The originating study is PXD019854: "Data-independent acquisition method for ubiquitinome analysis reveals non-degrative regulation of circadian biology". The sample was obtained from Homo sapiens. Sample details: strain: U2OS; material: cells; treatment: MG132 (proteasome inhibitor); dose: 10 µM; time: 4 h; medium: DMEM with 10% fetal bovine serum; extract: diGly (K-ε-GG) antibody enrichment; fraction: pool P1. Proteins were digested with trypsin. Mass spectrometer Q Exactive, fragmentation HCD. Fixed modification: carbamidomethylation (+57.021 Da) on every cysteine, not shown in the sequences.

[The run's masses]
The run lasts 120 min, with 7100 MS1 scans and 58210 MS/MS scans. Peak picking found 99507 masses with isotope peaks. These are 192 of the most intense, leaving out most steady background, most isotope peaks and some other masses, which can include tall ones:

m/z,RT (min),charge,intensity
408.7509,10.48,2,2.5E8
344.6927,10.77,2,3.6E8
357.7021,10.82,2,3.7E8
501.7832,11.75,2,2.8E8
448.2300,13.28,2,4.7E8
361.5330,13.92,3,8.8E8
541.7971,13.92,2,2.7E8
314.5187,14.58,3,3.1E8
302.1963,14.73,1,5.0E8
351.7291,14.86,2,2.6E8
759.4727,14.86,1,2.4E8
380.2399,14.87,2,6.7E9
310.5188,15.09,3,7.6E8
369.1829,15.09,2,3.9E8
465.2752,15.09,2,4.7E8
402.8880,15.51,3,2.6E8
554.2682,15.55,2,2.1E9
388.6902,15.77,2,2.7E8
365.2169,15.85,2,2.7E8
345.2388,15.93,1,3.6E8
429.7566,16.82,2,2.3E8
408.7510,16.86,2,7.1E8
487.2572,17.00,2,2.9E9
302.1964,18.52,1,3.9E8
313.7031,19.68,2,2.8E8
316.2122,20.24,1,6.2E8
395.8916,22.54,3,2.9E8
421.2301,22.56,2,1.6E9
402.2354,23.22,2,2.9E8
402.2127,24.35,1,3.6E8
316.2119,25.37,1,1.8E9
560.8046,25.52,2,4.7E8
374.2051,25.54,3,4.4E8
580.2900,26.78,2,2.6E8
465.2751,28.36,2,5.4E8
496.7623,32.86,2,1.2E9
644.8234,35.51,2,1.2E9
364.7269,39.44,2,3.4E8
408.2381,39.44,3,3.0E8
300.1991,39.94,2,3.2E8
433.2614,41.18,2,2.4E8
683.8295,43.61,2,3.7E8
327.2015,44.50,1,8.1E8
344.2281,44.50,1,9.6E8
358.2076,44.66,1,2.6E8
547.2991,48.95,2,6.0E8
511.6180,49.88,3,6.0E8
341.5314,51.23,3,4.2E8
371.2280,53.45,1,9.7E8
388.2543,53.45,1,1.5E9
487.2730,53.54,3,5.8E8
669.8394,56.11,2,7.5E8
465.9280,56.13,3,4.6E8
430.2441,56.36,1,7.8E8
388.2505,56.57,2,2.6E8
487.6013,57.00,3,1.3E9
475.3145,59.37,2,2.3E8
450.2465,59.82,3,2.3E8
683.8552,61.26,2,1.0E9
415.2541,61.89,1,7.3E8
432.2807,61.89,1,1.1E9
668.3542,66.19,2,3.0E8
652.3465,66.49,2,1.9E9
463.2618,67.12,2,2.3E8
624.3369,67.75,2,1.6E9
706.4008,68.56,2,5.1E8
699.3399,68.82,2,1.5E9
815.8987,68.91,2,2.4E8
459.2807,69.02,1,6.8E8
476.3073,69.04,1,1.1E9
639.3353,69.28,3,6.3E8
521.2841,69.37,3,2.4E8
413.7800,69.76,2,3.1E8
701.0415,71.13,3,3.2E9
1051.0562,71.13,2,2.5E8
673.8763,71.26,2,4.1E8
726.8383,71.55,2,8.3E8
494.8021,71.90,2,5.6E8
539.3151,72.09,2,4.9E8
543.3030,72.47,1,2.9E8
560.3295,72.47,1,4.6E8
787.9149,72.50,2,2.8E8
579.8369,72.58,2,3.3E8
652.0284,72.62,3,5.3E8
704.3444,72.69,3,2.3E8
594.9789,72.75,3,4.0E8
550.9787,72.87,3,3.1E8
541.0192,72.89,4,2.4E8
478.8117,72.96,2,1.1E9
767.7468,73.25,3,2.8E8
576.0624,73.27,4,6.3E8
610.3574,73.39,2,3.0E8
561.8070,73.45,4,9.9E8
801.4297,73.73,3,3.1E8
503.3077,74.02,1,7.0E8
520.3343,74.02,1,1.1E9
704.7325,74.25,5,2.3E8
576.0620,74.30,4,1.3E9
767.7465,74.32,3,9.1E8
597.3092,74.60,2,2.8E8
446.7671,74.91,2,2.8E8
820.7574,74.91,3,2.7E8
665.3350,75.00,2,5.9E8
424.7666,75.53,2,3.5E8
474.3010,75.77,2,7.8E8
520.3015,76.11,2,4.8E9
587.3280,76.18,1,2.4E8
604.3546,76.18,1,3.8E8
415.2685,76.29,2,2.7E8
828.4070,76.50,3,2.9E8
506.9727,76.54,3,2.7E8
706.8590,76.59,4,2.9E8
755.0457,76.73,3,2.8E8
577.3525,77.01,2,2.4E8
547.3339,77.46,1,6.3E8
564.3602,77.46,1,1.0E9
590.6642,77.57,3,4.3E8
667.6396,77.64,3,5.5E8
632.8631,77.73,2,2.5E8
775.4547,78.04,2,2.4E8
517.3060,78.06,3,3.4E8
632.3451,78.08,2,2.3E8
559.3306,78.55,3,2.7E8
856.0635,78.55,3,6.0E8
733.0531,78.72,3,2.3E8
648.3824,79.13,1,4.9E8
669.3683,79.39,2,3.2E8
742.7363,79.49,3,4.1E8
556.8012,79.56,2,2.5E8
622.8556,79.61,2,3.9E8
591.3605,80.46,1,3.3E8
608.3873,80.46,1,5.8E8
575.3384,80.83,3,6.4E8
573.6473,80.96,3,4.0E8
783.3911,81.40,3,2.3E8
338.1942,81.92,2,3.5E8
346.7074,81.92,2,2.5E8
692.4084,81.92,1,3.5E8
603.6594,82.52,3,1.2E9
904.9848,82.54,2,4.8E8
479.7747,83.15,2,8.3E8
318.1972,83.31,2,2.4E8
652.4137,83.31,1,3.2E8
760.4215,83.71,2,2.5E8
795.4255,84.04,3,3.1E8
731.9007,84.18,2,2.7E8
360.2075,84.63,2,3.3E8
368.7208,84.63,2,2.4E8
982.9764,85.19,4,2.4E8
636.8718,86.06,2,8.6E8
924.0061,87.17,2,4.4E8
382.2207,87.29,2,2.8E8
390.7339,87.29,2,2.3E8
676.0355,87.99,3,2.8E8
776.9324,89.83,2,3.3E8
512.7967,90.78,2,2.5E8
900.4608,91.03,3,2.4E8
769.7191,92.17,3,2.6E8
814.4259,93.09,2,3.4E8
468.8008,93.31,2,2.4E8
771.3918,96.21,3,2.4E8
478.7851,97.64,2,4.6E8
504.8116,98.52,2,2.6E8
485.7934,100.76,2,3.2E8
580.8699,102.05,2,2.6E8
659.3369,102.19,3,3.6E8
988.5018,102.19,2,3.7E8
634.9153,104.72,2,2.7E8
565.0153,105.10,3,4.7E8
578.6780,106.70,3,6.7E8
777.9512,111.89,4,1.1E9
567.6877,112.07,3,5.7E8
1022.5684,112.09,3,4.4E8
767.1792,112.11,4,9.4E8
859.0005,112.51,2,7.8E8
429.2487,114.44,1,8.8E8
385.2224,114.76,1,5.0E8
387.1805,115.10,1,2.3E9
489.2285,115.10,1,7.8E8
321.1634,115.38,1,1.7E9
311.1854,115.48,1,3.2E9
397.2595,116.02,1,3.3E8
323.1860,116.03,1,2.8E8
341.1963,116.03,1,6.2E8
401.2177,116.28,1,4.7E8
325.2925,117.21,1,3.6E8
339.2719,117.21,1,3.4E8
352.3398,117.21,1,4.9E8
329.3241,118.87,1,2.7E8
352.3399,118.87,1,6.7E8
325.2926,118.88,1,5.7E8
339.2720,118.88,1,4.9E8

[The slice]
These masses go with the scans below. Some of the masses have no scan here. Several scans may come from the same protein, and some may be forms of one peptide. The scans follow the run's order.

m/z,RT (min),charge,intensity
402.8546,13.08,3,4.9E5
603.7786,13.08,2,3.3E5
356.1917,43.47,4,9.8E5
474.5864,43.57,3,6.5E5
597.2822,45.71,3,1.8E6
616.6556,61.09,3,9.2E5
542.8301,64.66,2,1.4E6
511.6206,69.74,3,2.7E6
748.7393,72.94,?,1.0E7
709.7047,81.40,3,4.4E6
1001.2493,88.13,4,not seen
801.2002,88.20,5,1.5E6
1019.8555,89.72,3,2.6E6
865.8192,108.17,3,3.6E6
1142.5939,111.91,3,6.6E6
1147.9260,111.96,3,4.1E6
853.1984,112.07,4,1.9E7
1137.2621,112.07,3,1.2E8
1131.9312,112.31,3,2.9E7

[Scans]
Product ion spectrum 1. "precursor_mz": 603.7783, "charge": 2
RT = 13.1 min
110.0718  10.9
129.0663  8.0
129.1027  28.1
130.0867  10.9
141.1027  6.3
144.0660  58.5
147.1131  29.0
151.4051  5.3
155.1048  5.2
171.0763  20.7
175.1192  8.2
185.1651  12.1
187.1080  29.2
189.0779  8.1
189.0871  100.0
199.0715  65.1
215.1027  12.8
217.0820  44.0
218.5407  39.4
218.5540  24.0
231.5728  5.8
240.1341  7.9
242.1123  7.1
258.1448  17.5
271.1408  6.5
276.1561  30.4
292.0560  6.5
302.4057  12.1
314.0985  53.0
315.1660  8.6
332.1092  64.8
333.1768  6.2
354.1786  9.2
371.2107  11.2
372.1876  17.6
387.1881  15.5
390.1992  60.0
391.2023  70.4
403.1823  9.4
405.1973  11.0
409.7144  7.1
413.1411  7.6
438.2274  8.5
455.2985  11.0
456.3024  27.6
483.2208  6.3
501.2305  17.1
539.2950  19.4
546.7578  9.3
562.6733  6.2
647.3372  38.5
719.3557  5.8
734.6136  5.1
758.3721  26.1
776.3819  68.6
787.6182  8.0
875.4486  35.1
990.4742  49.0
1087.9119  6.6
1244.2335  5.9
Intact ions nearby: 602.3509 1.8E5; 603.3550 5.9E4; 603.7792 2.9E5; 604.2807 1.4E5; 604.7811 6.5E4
Plausible peptides:
- DTDVEK(gg)EEK	high, 99%
From: ATP-binding cassette sub-family A member 13 (ABCA13, Q86UQ4)
Interpreted peaks:
m/z 189.0871: a2
m/z 776.3819: y5
m/z 199.0715: b2-H2O
m/z 332.1092: b3
m/z 314.0985: b3-H2O
m/z 990.4742: y7
m/z 217.0820: b2
m/z 647.3372: y4
m/z 875.4486: y6
m/z 276.1561: y2
m/z 187.1080: internal DV-CO
m/z 147.1131: y1
m/z 129.1027: y1-H2O
m/z 758.3721: y5-H2O
m/z 372.1876: internal EK(gg)
m/z 258.1448: y2-H2O
m/z 501.2305: internal EK(gg)E
m/z 387.1881: y3-H2O
m/z 215.1027: internal DV
m/z 405.1973: y3
m/z 130.0867: y1-NH3
m/z 354.1786: internal EK(gg)-H2O
m/z 315.1660: y4-H2O++
m/z 438.2274: y6++
m/z 483.2208: internal EK(gg)E-H2O

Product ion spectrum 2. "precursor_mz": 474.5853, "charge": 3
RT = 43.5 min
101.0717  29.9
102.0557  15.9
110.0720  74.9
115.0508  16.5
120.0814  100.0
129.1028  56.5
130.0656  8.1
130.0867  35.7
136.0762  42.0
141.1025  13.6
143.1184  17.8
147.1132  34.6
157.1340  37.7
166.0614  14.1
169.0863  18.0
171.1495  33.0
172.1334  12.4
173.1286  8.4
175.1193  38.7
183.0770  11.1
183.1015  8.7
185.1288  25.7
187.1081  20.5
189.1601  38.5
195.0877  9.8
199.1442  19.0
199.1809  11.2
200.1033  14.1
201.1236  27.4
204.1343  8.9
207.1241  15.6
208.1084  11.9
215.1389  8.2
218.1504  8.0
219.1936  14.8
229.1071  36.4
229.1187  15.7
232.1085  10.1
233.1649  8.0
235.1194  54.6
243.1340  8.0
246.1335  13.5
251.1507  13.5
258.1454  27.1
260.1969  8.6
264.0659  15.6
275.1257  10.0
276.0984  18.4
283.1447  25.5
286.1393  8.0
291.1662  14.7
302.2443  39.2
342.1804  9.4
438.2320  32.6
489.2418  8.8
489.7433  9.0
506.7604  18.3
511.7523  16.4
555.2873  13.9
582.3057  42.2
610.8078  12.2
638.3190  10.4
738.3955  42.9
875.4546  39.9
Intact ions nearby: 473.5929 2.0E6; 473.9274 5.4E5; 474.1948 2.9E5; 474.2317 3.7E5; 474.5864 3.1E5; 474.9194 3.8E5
Plausible peptides:
- IAQPHHGVPYFR	high, 99%
From: Disks large-associated protein 5 (DLGAP5, Q15398)
Interpreted peaks:
m/z 120.0814: imm. F
m/z 110.0720: imm. H
m/z 738.3955: y6
m/z 582.3057: y4
m/z 136.0762: imm. Y
m/z 875.4546: y7
m/z 175.1193: y1
m/z 157.1340: a2
m/z 438.2320: y7++
m/z 101.0717: imm. Q
m/z 185.1288: b2
m/z 283.1447: y4-NH3++
m/z 506.7604: y8++
m/z 555.2873: y9++
m/z 610.8078: y10-NH3++

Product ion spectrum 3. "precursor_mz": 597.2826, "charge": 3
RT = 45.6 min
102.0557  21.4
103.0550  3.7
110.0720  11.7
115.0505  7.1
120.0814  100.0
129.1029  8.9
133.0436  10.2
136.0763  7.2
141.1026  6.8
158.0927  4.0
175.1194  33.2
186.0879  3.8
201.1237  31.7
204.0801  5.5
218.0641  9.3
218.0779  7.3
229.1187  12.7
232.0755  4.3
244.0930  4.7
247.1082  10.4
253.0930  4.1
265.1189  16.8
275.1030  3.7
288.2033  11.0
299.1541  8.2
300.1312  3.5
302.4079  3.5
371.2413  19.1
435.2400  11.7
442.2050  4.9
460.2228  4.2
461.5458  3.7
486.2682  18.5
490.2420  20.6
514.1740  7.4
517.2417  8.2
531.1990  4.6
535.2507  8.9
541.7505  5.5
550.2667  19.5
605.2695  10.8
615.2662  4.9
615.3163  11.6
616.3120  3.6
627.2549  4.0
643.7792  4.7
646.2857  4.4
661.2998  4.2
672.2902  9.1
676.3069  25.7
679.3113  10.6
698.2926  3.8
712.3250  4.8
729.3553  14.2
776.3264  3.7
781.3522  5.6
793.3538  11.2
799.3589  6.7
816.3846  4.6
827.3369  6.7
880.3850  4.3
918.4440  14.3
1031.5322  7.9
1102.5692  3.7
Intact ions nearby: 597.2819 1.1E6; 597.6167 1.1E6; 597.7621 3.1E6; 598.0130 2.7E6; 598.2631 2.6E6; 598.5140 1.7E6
Plausible peptides:
- VECANNALK(gg)ADWER	high, 99%
From: Sorting nexin-7 (SNX7, Q9UNH6)
Interpreted peaks:
m/z 175.1194: y1
m/z 201.1237: a2
m/z 676.3069: y5
m/z 102.0557: imm. E
m/z 490.2420: y3
m/z 918.4440: y6
m/z 229.1187: b2
m/z 605.2695: y4
m/z 133.0436: imm. C(cam)
m/z 1031.5322: y7
m/z 799.3589: b13-H2O++
m/z 158.0927: y1-NH3
m/z 1102.5692: y8
m/z 300.1312: internal ANN

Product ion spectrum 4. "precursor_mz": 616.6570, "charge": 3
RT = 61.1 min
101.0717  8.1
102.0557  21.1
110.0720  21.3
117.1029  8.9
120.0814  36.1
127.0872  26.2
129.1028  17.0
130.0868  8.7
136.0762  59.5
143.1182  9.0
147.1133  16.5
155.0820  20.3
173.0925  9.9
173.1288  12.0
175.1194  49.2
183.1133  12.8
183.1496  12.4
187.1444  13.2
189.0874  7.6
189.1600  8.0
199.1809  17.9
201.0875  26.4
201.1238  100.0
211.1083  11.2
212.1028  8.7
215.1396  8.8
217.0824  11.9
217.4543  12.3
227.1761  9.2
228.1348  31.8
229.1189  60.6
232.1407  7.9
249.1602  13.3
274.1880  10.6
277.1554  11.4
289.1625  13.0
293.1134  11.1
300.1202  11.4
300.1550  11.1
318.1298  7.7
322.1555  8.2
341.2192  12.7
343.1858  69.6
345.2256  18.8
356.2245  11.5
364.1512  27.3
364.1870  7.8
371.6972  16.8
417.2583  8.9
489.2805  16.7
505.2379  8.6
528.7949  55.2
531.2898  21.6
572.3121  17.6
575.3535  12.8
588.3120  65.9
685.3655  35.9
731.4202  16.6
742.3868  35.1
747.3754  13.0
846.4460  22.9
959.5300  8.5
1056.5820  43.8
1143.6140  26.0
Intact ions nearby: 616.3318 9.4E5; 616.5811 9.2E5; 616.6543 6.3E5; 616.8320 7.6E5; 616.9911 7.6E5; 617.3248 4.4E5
Plausible peptides:
- VEAEYLSPLDK(gg)SQVR	high, 99%
From: Zinc finger protein 217 (ZNF217, O75362)
Interpreted peaks:
m/z 201.1238: a2
m/z 229.1189: b2
m/z 136.0762: imm. Y
m/z 528.7949: y8++
m/z 175.1194: y1
m/z 1056.5820: y8
m/z 364.1512: internal AEY
m/z 1143.6140: y9
m/z 846.4460: y6
m/z 102.0557: imm. E
m/z 572.3121: y9++
m/z 489.2805: y4
m/z 731.4202: y5
m/z 211.1083: b2-H2O
m/z 300.1550: b3
m/z 274.1880: y2
m/z 959.5300: y7
m/z 101.0717: imm. Q
m/z 364.1870: internal YLS

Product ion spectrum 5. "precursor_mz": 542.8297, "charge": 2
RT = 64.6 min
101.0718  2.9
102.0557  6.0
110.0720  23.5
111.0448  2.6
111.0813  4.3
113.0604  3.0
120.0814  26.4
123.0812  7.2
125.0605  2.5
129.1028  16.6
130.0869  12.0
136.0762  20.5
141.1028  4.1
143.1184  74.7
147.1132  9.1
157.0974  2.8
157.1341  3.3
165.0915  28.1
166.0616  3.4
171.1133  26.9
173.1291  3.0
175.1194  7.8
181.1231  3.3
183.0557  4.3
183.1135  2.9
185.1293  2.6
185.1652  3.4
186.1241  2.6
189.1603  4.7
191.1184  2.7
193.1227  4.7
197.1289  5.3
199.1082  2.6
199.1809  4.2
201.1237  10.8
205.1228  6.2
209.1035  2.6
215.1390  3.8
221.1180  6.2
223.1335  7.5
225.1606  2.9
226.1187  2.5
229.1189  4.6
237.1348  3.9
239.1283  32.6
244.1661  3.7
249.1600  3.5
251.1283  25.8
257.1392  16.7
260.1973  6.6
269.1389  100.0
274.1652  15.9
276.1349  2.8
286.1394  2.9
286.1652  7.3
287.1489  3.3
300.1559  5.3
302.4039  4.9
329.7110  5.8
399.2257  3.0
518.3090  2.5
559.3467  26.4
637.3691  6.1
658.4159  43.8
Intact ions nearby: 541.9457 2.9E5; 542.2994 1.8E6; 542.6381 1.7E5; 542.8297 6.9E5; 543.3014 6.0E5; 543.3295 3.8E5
Plausible peptides: not identified

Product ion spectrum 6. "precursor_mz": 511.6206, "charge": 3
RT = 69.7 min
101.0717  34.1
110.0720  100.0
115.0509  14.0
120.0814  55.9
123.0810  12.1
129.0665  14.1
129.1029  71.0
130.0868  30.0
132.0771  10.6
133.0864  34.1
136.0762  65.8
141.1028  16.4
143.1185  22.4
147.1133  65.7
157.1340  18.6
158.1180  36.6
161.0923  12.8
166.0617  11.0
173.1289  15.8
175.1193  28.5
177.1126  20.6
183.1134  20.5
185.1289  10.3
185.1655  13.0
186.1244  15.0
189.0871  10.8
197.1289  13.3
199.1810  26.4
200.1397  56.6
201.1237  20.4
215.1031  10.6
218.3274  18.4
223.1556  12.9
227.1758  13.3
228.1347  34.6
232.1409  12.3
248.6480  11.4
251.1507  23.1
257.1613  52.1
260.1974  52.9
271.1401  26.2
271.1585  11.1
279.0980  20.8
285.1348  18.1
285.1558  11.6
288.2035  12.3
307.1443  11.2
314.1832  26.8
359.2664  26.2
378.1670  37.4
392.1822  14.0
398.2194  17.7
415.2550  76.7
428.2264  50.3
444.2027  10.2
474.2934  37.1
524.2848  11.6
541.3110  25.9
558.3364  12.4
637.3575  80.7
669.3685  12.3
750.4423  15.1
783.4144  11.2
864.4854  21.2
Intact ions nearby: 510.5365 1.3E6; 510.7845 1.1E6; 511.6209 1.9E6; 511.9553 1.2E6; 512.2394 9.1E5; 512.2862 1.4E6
Plausible peptides:
- AK(gg)NLQNIYDVLK	high, 99%
From: ATP-binding cassette sub-family A member 13 (ABCA13, Q86UQ4)
Interpreted peaks:
m/z 637.3575: y5
m/z 129.1029: y1-H2O
m/z 136.0762: imm. Y
m/z 147.1133: y1
m/z 260.1974: y2
m/z 428.2264: b3
m/z 378.1670: internal YDV
m/z 474.2934: y4
m/z 101.0717: imm. Q
m/z 130.0868: y1-NH3
m/z 314.1832: b2
m/z 359.2664: y3
m/z 541.3110: b4
m/z 864.4854: y7
m/z 750.4423: y6
m/z 392.1822: internal IYD
m/z 669.3685: b5
m/z 524.2848: b4-NH3
m/z 783.4144: b6
m/z 271.1585: b4++

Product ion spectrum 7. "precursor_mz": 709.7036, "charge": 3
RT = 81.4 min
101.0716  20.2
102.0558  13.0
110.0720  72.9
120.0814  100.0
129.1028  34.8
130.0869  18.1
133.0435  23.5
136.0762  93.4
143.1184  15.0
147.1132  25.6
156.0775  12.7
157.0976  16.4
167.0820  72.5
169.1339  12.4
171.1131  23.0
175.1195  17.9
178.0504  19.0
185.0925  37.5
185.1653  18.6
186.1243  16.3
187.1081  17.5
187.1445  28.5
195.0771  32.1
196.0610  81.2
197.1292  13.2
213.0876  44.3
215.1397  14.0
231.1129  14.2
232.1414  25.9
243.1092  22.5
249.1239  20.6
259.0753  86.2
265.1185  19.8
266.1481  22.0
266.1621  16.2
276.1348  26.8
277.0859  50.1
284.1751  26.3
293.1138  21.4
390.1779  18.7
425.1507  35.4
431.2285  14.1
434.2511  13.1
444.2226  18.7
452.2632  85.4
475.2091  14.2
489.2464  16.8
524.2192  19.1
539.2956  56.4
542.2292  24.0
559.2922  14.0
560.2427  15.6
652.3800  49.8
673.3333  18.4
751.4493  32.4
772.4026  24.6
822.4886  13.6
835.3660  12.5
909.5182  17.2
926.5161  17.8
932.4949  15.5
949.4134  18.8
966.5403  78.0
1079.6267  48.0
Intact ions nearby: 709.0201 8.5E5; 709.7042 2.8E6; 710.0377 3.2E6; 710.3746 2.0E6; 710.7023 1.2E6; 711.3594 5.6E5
Plausible peptides:
- EM(ox)PSVFQNVLGSAVLSPAHK	high, 99%
From: Zinc finger protein 217 (ZNF217, O75362)
Interpreted peaks:
m/z 120.0814: imm. F
m/z 259.0753: b2-H2O
m/z 452.2632: y4
m/z 966.5403: y10
m/z 110.0720: imm. H
m/z 167.0820: internal PS-H2O
m/z 539.2956: y5
m/z 277.0859: b2
m/z 652.3800: y6
m/z 1079.6267: y11
m/z 213.0876: b2-CH4SO
m/z 185.0925: internal PS
m/z 129.1028: y1-H2O
m/z 751.4493: y7
m/z 276.1348: internal FQ
m/z 284.1751: y2
m/z 147.1132: y1
m/z 542.2292: b5-H2O
m/z 171.1131: internal LG
m/z 243.1092: internal QN
m/z 101.0716: imm. Q
m/z 949.4134: b8
m/z 390.1779: internal FQN
m/z 673.3333: internal PSVFQN
m/z 130.0869: y1-NH3
m/z 187.1081: internal SV
m/z 909.5182: y9
m/z 489.2464: internal VFQN
m/z 157.0976: internal PS-CO
m/z 266.1621: y2-H2O
m/z 560.2427: b5
m/z 143.1184: internal LG-CO
m/z 431.2285: internal PSVF
m/z 559.2922: internal PSVFQ
m/z 822.4886: y8
m/z 434.2511: y4-H2O
m/z 102.0558: a1
m/z 835.3660: b7

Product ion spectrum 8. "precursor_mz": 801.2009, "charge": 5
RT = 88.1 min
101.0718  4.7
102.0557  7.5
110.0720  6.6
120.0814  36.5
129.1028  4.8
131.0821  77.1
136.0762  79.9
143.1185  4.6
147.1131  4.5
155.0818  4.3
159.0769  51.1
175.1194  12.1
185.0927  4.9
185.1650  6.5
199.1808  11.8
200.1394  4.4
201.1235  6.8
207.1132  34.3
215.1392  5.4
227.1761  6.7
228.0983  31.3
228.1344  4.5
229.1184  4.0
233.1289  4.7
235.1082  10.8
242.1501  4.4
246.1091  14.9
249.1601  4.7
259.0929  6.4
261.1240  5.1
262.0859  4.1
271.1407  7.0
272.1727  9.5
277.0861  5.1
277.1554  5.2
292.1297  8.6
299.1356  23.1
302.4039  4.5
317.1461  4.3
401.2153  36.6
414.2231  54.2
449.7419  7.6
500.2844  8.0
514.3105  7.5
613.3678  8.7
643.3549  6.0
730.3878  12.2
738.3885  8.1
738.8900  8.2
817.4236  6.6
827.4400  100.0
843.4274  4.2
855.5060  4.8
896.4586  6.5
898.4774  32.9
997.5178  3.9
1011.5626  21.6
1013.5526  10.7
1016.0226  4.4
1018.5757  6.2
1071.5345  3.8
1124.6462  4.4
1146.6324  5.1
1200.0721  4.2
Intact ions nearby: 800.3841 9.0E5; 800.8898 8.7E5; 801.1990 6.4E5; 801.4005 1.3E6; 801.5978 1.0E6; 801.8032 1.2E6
Plausible peptides:
- SASAPYLTNHLGHTLLN(deam)LSGFNM(ox)EEYLLAPSEK(gg)PR	low, 45%
- SASAPYLTN(deam)HLGHTLLNLSGFNM(ox)EEYLLAPSEK(gg)PR	low, 40%
- something unlisted	very low, 15%
From: ATP-binding cassette sub-family A member 13 (ABCA13, Q86UQ4)
Interpreted peaks, assuming the first:
m/z 827.4400: y6
m/z 136.0762: imm. Y
m/z 131.0821: a2
m/z 414.2231: y6++
m/z 159.0769: b2
m/z 120.0814: imm. F
m/z 898.4774: y7
m/z 228.0983: b3-H2O
m/z 299.1356: b4-H2O
m/z 1011.5626: y8
m/z 246.1091: b3
m/z 730.3878: y5
m/z 175.1194: y1
m/z 199.1808: internal LL-CO
m/z 272.1727: y2
m/z 292.1297: internal SGF
m/z 449.7419: y7++
m/z 514.3105: y3
m/z 102.0557: imm. E
m/z 201.1235: internal LS
m/z 227.1761: internal LL
m/z 110.0720: imm. H
m/z 896.4586: b17++
m/z 259.0929: internal EE
m/z 643.3549: y4
m/z 215.1392: internal LT
m/z 277.1554: internal YL
m/z 277.0861: internal M(ox)E
m/z 261.1240: internal PY
m/z 185.0927: internal PS
m/z 249.1601: internal YL-CO
m/z 233.1289: internal PY-CO
m/z 1016.0226: b20-H2O++
m/z 1124.6462: y9
m/z 317.1461: b4
m/z 262.0859: internal NM(ox)
m/z 229.1184: internal LN(deam)

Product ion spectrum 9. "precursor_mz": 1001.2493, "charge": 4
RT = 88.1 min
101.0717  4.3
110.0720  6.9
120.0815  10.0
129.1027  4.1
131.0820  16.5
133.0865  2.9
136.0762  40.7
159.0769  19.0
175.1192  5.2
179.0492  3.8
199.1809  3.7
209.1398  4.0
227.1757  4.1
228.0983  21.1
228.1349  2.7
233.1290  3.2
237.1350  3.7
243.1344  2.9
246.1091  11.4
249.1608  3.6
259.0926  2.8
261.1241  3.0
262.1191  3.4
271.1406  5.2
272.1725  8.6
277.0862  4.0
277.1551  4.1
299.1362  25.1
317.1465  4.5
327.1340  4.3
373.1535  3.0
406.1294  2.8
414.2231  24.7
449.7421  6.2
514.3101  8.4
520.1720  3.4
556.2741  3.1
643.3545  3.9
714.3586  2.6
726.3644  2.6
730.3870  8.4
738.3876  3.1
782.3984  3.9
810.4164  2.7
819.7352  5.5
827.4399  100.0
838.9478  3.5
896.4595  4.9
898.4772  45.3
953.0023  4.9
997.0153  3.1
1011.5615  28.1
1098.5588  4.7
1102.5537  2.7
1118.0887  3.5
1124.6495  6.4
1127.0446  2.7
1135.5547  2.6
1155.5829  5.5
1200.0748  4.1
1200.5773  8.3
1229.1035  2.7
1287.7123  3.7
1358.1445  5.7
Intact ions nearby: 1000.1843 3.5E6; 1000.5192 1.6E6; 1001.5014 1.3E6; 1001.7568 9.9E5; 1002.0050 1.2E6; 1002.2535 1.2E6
Plausible peptides:
- SASAPYLTNHLGHTLLN(deam)LSGFNM(ox)EEYLLAPSEK(gg)PR	fairly high, 85%
- SASAPYLTN(deam)HLGHTLLNLSGFNM(ox)EEYLLAPSEK(gg)PR	very low, 5%
From: ATP-binding cassette sub-family A member 13 (ABCA13, Q86UQ4)
Interpreted peaks, assuming the first:
m/z 827.4399: y6
m/z 898.4772: y7
m/z 136.0762: imm. Y
m/z 1011.5615: y8
m/z 299.1362: b4-H2O
m/z 414.2231: y6++
m/z 228.0983: b3-H2O
m/z 159.0769: b2
m/z 131.0820: a2
m/z 246.1091: b3
m/z 120.0815: imm. F
m/z 272.1725: y2
m/z 514.3101: y3
m/z 730.3870: y5
m/z 110.0720: imm. H
m/z 1124.6495: y9
m/z 449.7421: y7++
m/z 1358.1445: b25++
m/z 1155.5829: b11
m/z 819.7352: b23+++
m/z 175.1192: y1
m/z 953.0023: b18++
m/z 896.4595: b17++
m/z 1098.5588: b21++
m/z 317.1465: b4
m/z 227.1757: internal LL
m/z 277.1551: internal YL
m/z 277.0862: internal M(ox)E
m/z 643.3545: y4
m/z 782.3984: b15++
m/z 1287.7123: y10
m/z 199.1809: internal LL-CO
m/z 249.1608: internal YL-CO
m/z 838.9478: b16++
m/z 262.1191: internal FN
m/z 520.1720: internal NM(ox)EE
m/z 233.1290: internal PY-CO
m/z 556.2741: internal PSEK(gg)
m/z 261.1241: internal PY
m/z 406.1294: internal M(ox)EE
m/z 259.0926: internal EE
m/z 810.4164: y6-NH3
m/z 1229.1035: b23++
m/z 726.3644: internal PYLTNH

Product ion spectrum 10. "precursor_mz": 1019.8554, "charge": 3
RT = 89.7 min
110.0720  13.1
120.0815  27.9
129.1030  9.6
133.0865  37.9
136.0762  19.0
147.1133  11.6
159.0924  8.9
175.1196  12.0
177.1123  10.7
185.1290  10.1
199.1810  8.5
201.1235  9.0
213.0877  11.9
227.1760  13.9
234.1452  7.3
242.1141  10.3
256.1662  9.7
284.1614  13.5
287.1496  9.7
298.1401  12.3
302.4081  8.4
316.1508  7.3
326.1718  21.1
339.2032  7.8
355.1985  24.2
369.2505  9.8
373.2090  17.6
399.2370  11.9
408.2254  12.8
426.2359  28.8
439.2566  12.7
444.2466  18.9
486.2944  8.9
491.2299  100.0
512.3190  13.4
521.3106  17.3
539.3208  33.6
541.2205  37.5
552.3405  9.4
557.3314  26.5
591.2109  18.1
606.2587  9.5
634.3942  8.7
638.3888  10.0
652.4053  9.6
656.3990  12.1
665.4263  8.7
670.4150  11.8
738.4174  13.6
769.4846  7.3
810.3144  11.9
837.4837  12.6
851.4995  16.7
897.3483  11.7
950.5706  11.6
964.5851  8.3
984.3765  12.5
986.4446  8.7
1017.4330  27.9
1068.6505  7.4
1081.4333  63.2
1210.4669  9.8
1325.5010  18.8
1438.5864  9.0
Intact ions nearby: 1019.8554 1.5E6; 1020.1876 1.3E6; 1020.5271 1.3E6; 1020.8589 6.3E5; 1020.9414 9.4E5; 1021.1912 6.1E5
Plausible peptides:
- LSTALALVGK(gg)PDILLLDEPSSGM(ox)DPCSK	high, 99%
From: ATP-binding cassette sub-family A member 13 (ABCA13, Q86UQ4)
Interpreted peaks:
m/z 491.2299: y4
m/z 1081.4333: y10
m/z 541.2205: y10++
m/z 539.3208: b6-H2O
m/z 1017.4330: y10-CH4SO
m/z 557.3314: b6
m/z 355.1985: b4-H2O
m/z 326.1718: internal PDI
m/z 1325.5010: y12
m/z 591.2109: internal PSSGM(ox)D
m/z 373.2090: b4
m/z 227.1760: internal IL
m/z 284.1614: b3-H2O
m/z 512.3190: internal LVGK(gg)
m/z 439.2566: internal PDIL
m/z 984.3765: y9
m/z 810.3144: y7
m/z 213.0877: internal PD
m/z 399.2370: internal VGK(gg)
m/z 670.4150: b7
m/z 897.3483: y8
m/z 147.1133: y1
m/z 185.1290: internal AL
m/z 369.2505: internal ALAL
m/z 1210.4669: y11
m/z 256.1662: internal ALA
m/z 652.4053: b7-H2O
m/z 129.1030: y1-H2O
m/z 606.2587: y5
m/z 552.3405: internal PDILL
m/z 201.1235: b2
m/z 1438.5864: y13
m/z 486.2944: b5
m/z 665.4263: internal PDILLL
m/z 199.1810: internal IL-CO
m/z 1068.6505: b10
m/z 769.4846: b8
m/z 234.1452: y2

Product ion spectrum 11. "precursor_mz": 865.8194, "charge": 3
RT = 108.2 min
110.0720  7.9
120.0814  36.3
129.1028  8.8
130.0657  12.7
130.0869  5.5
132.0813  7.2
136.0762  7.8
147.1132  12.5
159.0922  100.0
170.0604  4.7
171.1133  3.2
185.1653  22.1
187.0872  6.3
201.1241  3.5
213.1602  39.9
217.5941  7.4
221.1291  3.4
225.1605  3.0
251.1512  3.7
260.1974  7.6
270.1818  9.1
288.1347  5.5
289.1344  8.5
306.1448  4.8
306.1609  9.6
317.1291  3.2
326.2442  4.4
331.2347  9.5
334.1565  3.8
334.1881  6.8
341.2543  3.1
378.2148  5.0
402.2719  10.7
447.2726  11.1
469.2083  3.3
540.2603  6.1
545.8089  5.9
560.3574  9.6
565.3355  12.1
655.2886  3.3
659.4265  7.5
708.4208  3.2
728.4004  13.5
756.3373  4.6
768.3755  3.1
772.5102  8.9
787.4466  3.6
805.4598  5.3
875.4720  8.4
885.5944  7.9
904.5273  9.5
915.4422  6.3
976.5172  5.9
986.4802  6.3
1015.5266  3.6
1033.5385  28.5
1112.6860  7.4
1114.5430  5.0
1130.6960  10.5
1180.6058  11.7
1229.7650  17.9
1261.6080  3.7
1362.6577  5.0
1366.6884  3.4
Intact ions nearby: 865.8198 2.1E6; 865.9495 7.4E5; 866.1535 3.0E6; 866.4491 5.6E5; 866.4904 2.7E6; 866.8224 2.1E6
Plausible peptides:
- VLIPVHLITSGVWFGTFYYAALK	high, 99%
From: Protein FAM210A (FAM210A, Q96ND0)
Interpreted peaks:
m/z 159.0922: imm. W
m/z 213.1602: b2
m/z 120.0814: imm. F
m/z 1033.5385: y9
m/z 185.1653: a2
m/z 1229.7650: b12
m/z 728.4004: y6
m/z 147.1132: y1
m/z 565.3355: y5
m/z 1180.6058: y10
m/z 447.2726: internal IPVH
m/z 402.2719: y4
m/z 1130.6960: b11
m/z 306.1609: internal WF-CO
m/z 560.3574: internal PVHLI
m/z 331.2347: y3
m/z 772.5102: b7
m/z 129.1028: y1-H2O
m/z 875.4720: y7
m/z 885.5944: b8
m/z 110.0720: imm. H
m/z 136.0762: imm. Y
m/z 260.1974: y2
m/z 659.4265: b6
m/z 1112.6860: b11-H2O
m/z 334.1881: internal PVH
m/z 976.5172: y8
m/z 130.0869: y1-NH3
m/z 288.1347: internal FGT-H2O
m/z 306.1448: internal FGT
m/z 326.2442: b3
m/z 334.1565: internal WF
m/z 251.1512: internal HL
m/z 1015.5266: y9-H2O
m/z 1366.6884: y11
m/z 469.2083: internal GTFY
m/z 708.4208: b13++
Likely also present: LGVVTFQAFIDFMSR (2+, m/z 865.95): b2 171.1133, b3 270.1818, y4 540.2603, y5 655.2886, y6 768.3755, y7 915.4422, y8 986.4802, y9 1114.5430, y10 1261.6080, y11 1362.6577

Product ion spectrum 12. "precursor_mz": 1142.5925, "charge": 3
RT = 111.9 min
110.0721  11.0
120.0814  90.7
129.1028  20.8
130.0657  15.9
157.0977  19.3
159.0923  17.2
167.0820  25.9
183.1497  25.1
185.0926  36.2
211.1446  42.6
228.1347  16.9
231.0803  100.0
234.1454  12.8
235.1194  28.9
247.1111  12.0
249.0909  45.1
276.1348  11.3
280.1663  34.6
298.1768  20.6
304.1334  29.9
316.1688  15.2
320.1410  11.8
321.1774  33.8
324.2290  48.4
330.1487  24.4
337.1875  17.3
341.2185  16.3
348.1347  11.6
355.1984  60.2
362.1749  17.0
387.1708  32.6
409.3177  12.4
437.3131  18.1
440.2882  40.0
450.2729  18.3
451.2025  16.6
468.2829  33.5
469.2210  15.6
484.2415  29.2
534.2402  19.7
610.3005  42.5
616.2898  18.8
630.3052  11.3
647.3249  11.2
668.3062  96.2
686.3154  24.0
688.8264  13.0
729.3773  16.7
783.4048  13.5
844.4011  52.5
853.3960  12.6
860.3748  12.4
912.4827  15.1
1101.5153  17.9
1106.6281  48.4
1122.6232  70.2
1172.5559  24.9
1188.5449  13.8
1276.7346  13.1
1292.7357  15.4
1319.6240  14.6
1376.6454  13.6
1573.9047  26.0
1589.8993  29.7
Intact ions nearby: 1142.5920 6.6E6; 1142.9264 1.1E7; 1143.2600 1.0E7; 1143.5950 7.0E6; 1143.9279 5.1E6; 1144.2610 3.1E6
Plausible peptides:
- FSPHFLDWAAFGVM(ox)TLPSIGIPLLLW(ox)YSSK	medium, 70%
- something unlisted	very low, 30%
From: Translocon-associated protein subunit beta (SSR2, P43308), if the peptide is right
Interpreted peaks:
m/z 668.3062: y5-H2O
m/z 120.0814: imm. F
m/z 1122.6232: y9
m/z 355.1984: internal PSIG
m/z 844.4011: b7
m/z 324.2290: internal IPL
m/z 610.3005: internal PHFLD
m/z 280.1663: internal LPS-H2O
m/z 321.1774: y3
m/z 468.2829: internal PSIGI
m/z 304.1334: internal GVM(ox)
m/z 1589.8993: y14
m/z 484.2415: y4
m/z 1172.5559: b10
m/z 686.3154: y5
m/z 129.1028: y1-H2O
m/z 298.1768: internal LPS
m/z 616.2898: b5
m/z 437.3131: internal IPLL
m/z 1101.5153: b9
m/z 159.0923: imm. W
m/z 362.1749: internal M(ox)TL
m/z 729.3773: b6
m/z 451.2025: internal FGVM(ox)
m/z 469.2210: b4
m/z 1292.7357: y11
m/z 912.4827: y7
m/z 1319.6240: b11
m/z 1376.6454: b12
m/z 688.8264: b12++
m/z 234.1454: y2
m/z 853.3960: b15-H2O++
m/z 276.1348: internal AFG
m/z 110.0721: imm. H

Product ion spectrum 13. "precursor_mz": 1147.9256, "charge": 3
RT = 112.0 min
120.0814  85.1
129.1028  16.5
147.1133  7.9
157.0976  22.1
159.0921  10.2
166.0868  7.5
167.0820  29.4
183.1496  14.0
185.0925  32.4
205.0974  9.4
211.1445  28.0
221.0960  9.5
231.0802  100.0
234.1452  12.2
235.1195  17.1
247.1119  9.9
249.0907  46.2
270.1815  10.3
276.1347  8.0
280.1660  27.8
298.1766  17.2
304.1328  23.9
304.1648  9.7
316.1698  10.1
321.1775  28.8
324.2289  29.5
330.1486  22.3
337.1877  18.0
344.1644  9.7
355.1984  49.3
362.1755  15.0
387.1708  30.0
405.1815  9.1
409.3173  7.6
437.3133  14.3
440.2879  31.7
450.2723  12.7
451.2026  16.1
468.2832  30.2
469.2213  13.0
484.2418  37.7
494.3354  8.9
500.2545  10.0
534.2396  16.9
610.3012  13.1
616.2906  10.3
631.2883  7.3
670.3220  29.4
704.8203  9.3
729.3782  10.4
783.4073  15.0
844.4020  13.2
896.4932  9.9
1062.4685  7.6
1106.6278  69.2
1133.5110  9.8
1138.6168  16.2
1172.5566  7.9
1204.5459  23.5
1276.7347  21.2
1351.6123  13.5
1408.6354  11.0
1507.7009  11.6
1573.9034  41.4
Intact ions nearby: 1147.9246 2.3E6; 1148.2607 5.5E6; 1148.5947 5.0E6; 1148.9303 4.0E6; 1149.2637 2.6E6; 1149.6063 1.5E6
Plausible peptides:
- FSPHFLDW(diox)AAFGVM(ox)TLPSIGIPLLLWYSSK	fairly high, 90%
From: Translocon-associated protein subunit beta (SSR2, P43308)
Interpreted peaks:
m/z 120.0814: imm. F
m/z 1106.6278: y9
m/z 355.1984: internal PSIG
m/z 1573.9034: y14
m/z 484.2418: y4
m/z 468.2832: internal PSIGI
m/z 324.2289: internal IPL
m/z 670.3220: y5
m/z 321.1775: y3
m/z 280.1660: internal LPS-H2O
m/z 304.1328: internal GVM(ox)
m/z 1204.5459: b10
m/z 1276.7347: y11
m/z 298.1766: internal LPS
m/z 129.1028: y1-H2O
m/z 451.2026: internal FGVM(ox)
m/z 783.4073: y6
m/z 362.1755: internal M(ox)TL
m/z 437.3133: internal IPLL
m/z 1351.6123: b11
m/z 844.4020: b7
m/z 610.3012: internal PHFLD
m/z 469.2213: b4
m/z 234.1452: y2
m/z 1507.7009: b13
m/z 1408.6354: b12
m/z 729.3782: b6
m/z 616.2906: b5
m/z 159.0921: imm. W
m/z 896.4932: y7
m/z 1133.5110: b9
m/z 344.1644: internal M(ox)TL-H2O
m/z 304.1648: a3
m/z 704.8203: b12++
m/z 405.1815: internal GVM(ox)T
m/z 276.1347: internal AFG
m/z 147.1133: y1
m/z 1062.4685: b8

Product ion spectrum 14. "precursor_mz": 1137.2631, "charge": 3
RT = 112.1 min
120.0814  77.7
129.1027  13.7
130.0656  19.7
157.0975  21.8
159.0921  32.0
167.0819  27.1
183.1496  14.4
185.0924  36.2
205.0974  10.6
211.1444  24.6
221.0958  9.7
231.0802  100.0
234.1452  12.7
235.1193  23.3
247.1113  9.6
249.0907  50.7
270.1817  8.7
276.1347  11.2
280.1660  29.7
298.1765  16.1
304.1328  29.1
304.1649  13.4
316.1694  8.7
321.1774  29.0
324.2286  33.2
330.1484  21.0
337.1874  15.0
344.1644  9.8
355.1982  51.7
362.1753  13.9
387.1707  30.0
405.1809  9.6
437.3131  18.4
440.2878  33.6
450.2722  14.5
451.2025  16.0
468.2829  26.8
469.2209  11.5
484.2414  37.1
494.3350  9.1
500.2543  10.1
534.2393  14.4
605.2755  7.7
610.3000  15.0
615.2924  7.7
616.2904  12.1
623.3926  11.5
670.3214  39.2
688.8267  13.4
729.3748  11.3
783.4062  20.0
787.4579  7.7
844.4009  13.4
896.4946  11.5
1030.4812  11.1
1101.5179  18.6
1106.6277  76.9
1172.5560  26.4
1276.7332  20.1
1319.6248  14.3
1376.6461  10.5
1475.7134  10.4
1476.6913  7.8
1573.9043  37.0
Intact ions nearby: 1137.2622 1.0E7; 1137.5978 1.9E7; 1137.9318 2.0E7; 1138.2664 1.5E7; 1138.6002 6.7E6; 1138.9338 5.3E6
Relative to scan 13, this peptide measures about 31.99 Da lighter. Recurring here: scan 13's y3, y4, y5, y6, y7, y9, y11 and y14. Shifted by that mass: scan 13's b8 to 1030.4812, b9 to 1101.5179, b10 to 1172.5560, b11 to 1319.6248, b12 to 1376.6461.
Plausible peptides:
- FSPHFLDWAAFGVM(ox)TLPSIGIPLLLWYSSK	high, 99%
From: Translocon-associated protein subunit beta (SSR2, P43308)
Interpreted peaks:
m/z 231.0802: internal M(ox)T-H2O
m/z 120.0814: imm. F
m/z 1106.6277: y9
m/z 355.1982: internal PSIG
m/z 249.0907: internal M(ox)T
m/z 670.3214: y5
m/z 484.2414: y4
m/z 1573.9043: y14
m/z 185.0924: internal SP
m/z 324.2286: internal IPL
m/z 159.0921: imm. W
m/z 280.1660: internal LPS-H2O
m/z 304.1328: internal GVM(ox)
m/z 321.1774: y3
m/z 167.0819: internal SP-H2O
m/z 468.2829: internal PSIGI
m/z 1172.5560: b10
m/z 211.1444: internal LP
m/z 235.1193: internal PH
m/z 157.0975: internal GV
m/z 1276.7332: y11
m/z 783.4062: y6
m/z 1101.5179: b9
m/z 437.3131: internal IPLL
m/z 298.1765: internal LPS
m/z 451.2025: internal FGVM(ox)
m/z 610.3000: internal PHFLD
m/z 183.1496: internal LP-CO
m/z 1319.6248: b11
m/z 362.1753: internal M(ox)TL
m/z 129.1027: y1-H2O
m/z 844.4009: b7
m/z 304.1649: a3
m/z 688.8267: b12++
m/z 234.1452: y2
m/z 616.2904: b5
m/z 623.3926: internal PLLLW
m/z 469.2209: b4
m/z 896.4946: y7
m/z 729.3748: b6
m/z 276.1347: internal AFG
m/z 1030.4812: b8
m/z 205.0974: internal FG
m/z 1376.6461: b12
m/z 1475.7134: b13
m/z 344.1644: internal M(ox)TL-H2O
m/z 221.0958: internal M(ox)T-CO
m/z 247.1113: internal VM(ox)
m/z 405.1809: internal GVM(ox)T
m/z 787.4579: y14++

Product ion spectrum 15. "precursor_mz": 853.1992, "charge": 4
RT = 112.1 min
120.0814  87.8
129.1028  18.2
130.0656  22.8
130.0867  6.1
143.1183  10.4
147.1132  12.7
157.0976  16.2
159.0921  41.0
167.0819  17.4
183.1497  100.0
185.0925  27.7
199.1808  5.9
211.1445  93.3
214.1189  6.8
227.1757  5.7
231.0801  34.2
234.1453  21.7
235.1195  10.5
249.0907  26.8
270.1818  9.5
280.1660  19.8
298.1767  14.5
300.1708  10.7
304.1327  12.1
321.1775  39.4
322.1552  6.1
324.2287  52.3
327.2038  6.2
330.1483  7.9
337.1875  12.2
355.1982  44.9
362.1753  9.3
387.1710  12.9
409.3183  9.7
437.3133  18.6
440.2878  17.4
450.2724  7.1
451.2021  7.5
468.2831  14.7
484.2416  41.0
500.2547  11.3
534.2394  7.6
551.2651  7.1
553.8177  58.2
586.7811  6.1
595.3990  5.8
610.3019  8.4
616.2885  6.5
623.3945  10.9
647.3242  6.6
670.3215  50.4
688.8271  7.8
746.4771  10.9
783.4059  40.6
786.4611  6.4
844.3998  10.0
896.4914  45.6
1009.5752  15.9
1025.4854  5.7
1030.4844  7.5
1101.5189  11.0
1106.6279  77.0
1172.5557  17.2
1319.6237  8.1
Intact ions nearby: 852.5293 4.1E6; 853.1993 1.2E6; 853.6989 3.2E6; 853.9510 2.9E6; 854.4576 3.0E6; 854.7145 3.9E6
Same neutral mass as scan 14, at another charge and at about the same time. Recurring here: that scan's b12++, y2, y3, y4, y5, y6, y7 and y9.
Plausible peptides:
- FSPHFLDWAAFGVM(ox)TLPSIGIPLLLWYSSK	high, 99%
From: Translocon-associated protein subunit beta (SSR2, P43308)
Interpreted peaks:
m/z 183.1497: internal LP-CO
m/z 211.1445: internal LP
m/z 120.0814: imm. F
m/z 1106.6279: y9
m/z 553.8177: y9++
m/z 324.2287: internal IPL
m/z 670.3215: y5
m/z 896.4914: y7
m/z 355.1982: internal PSIG
m/z 484.2416: y4
m/z 159.0921: imm. W
m/z 783.4059: y6
m/z 321.1775: y3
m/z 231.0801: internal M(ox)T-H2O
m/z 185.0925: internal SP
m/z 249.0907: internal M(ox)T
m/z 234.1453: y2
m/z 280.1660: internal LPS-H2O
m/z 437.3133: internal IPLL
m/z 129.1028: y1-H2O
m/z 167.0819: internal SP-H2O
m/z 1172.5557: b10
m/z 157.0976: internal GV
m/z 1009.5752: y8
m/z 468.2831: internal PSIGI
m/z 298.1767: internal LPS
m/z 147.1132: y1
m/z 304.1327: internal GVM(ox)
m/z 1101.5189: b9
m/z 623.3945: internal PLLLW
m/z 300.1708: internal LW
m/z 235.1195: internal PH
m/z 844.3998: b7
m/z 362.1753: internal M(ox)TL
m/z 610.3019: internal PHFLD
m/z 1319.6237: b11
m/z 688.8271: b12++
m/z 451.2021: internal FGVM(ox)
m/z 1030.4844: b8
m/z 551.2651: b9++
m/z 616.2885: b5
m/z 786.4611: internal PLLLWY
m/z 130.0867: y1-NH3
m/z 586.7811: b10++
m/z 199.1808: internal LL-CO
m/z 227.1757: internal LL

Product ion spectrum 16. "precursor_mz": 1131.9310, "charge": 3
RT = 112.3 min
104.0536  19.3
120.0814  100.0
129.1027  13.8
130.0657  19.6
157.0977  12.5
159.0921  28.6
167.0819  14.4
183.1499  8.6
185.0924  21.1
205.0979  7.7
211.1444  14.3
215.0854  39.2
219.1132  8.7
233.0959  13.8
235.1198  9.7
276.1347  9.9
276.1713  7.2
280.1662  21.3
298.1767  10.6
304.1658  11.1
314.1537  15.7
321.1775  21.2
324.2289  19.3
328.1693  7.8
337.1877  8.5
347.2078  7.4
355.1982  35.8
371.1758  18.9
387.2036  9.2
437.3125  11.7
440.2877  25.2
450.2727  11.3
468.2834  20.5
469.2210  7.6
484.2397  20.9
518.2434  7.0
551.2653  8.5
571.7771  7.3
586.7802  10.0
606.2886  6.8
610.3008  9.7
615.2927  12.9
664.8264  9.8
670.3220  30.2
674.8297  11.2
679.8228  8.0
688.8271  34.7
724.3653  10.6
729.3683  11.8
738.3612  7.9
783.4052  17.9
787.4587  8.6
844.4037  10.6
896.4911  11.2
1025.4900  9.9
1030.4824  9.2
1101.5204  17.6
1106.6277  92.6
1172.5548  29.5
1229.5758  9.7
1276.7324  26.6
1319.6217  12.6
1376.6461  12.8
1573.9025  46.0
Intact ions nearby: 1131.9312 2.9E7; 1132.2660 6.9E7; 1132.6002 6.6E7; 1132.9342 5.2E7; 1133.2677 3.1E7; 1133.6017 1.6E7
Relative to scan 14, the neutral mass is about 16.00 Da lighter. Shared peaks include scan 14's y4, y5, y6, y7, y9, y11, y14 and y14++.
Plausible peptides:
- FSPHFLDWAAFGVMTLPSIGIPLLLWYSSK	high, 99%
From: Translocon-associated protein subunit beta (SSR2, P43308)
Interpreted peaks:
m/z 120.0814: imm. F
m/z 1106.6277: y9
m/z 1573.9025: y14
m/z 215.0854: internal MT-H2O
m/z 355.1982: internal PSIG
m/z 688.8271: b12++
m/z 670.3220: y5
m/z 1172.5548: b10
m/z 159.0921: imm. W
m/z 1276.7324: y11
m/z 280.1662: internal LPS-H2O
m/z 321.1775: y3
m/z 185.0924: internal SP
m/z 484.2397: y4
m/z 468.2834: internal PSIGI
m/z 324.2289: internal IPL
m/z 104.0536: imm. M
m/z 783.4052: y6
m/z 1101.5204: b9
m/z 314.1537: b3-H2O
m/z 167.0819: internal SP-H2O
m/z 211.1444: internal LP
m/z 129.1027: y1-H2O
m/z 233.0959: internal MT
m/z 1376.6461: b12
m/z 1319.6217: b11
m/z 157.0977: internal GV
m/z 729.3683: b6
m/z 437.3125: internal IPLL
m/z 896.4911: y7
m/z 304.1658: a3
m/z 298.1767: internal LPS
m/z 844.4037: b7
m/z 586.7802: b10++
m/z 276.1347: internal AFG
m/z 610.3008: internal PHFLD
m/z 235.1198: internal PH
m/z 1030.4824: b8
m/z 219.1132: internal AF
m/z 787.4587: y14++
m/z 183.1499: internal LP-CO
m/z 551.2653: b9++
m/z 679.8228: b12-H2O++
m/z 738.3612: b13++
m/z 205.0979: internal FG
m/z 469.2210: b4

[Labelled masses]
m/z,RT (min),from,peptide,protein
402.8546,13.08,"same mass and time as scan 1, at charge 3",DTDVEK(gg)EEK,ABCA13
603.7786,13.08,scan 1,DTDVEK(gg)EEK,ABCA13
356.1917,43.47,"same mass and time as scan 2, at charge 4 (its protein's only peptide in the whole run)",IAQPHHGVPYFR,DLGAP5 (rests on one peptide)
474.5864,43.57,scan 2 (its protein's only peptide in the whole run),IAQPHHGVPYFR,DLGAP5 (rests on one peptide)
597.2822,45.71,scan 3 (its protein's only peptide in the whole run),VECANNALK(gg)ADWER,SNX7 (rests on one peptide)
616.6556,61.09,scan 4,VEAEYLSPLDK(gg)SQVR,ZNF217
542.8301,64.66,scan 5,unassigned,-
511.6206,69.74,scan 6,AK(gg)NLQNIYDVLK,ABCA13
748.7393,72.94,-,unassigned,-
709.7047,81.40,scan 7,EM(ox)PSVFQNVLGSAVLSPAHK,ZNF217
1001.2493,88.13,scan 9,SASAPYLTNHLGHTLLN(deam)LSGFNM(ox)EEYLLAPSEK(gg)PR,ABCA13
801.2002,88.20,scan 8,SASAPYLTNHLGHTLLN(deam)LSGFNM(ox)EEYLLAPSEK(gg)PR (uncertain),ABCA13
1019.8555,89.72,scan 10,LSTALALVGK(gg)PDILLLDEPSSGM(ox)DPCSK,ABCA13
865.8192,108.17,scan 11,VLIPVHLITSGVWFGTFYYAALK,FAM210A
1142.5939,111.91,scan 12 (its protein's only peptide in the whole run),FSPHFLDWAAFGVM(ox)TLPSIGIPLLLW(ox)YSSK (uncertain),"SSR2, if the peptide is right (rests on one peptide)"
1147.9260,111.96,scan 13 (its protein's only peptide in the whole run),FSPHFLDW(diox)AAFGVM(ox)TLPSIGIPLLLWYSSK,SSR2 (rests on one peptide)
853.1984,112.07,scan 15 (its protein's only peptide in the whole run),FSPHFLDWAAFGVM(ox)TLPSIGIPLLLWYSSK,SSR2 (rests on one peptide)
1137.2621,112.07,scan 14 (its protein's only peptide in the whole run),FSPHFLDWAAFGVM(ox)TLPSIGIPLLLWYSSK,SSR2 (rests on one peptide)
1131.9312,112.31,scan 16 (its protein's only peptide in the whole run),FSPHFLDWAAFGVMTLPSIGIPLLLWYSSK,SSR2 (rests on one peptide)

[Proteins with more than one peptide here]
- Scans 1, 6, 8, 9 and 10: 4 peptides of ATP-binding cassette sub-family A member 13 (ABCA13, Q86UQ4). These scans cover residues 4331-4365, 4598-4609, 4698-4706 and 4865-4892 of its 5058 residues.
- Scans 4 and 7: 2 peptides of Zinc finger protein 217 (ZNF217, O75362). These scans cover residues 100-114 and 578-597 of its 1048 residues.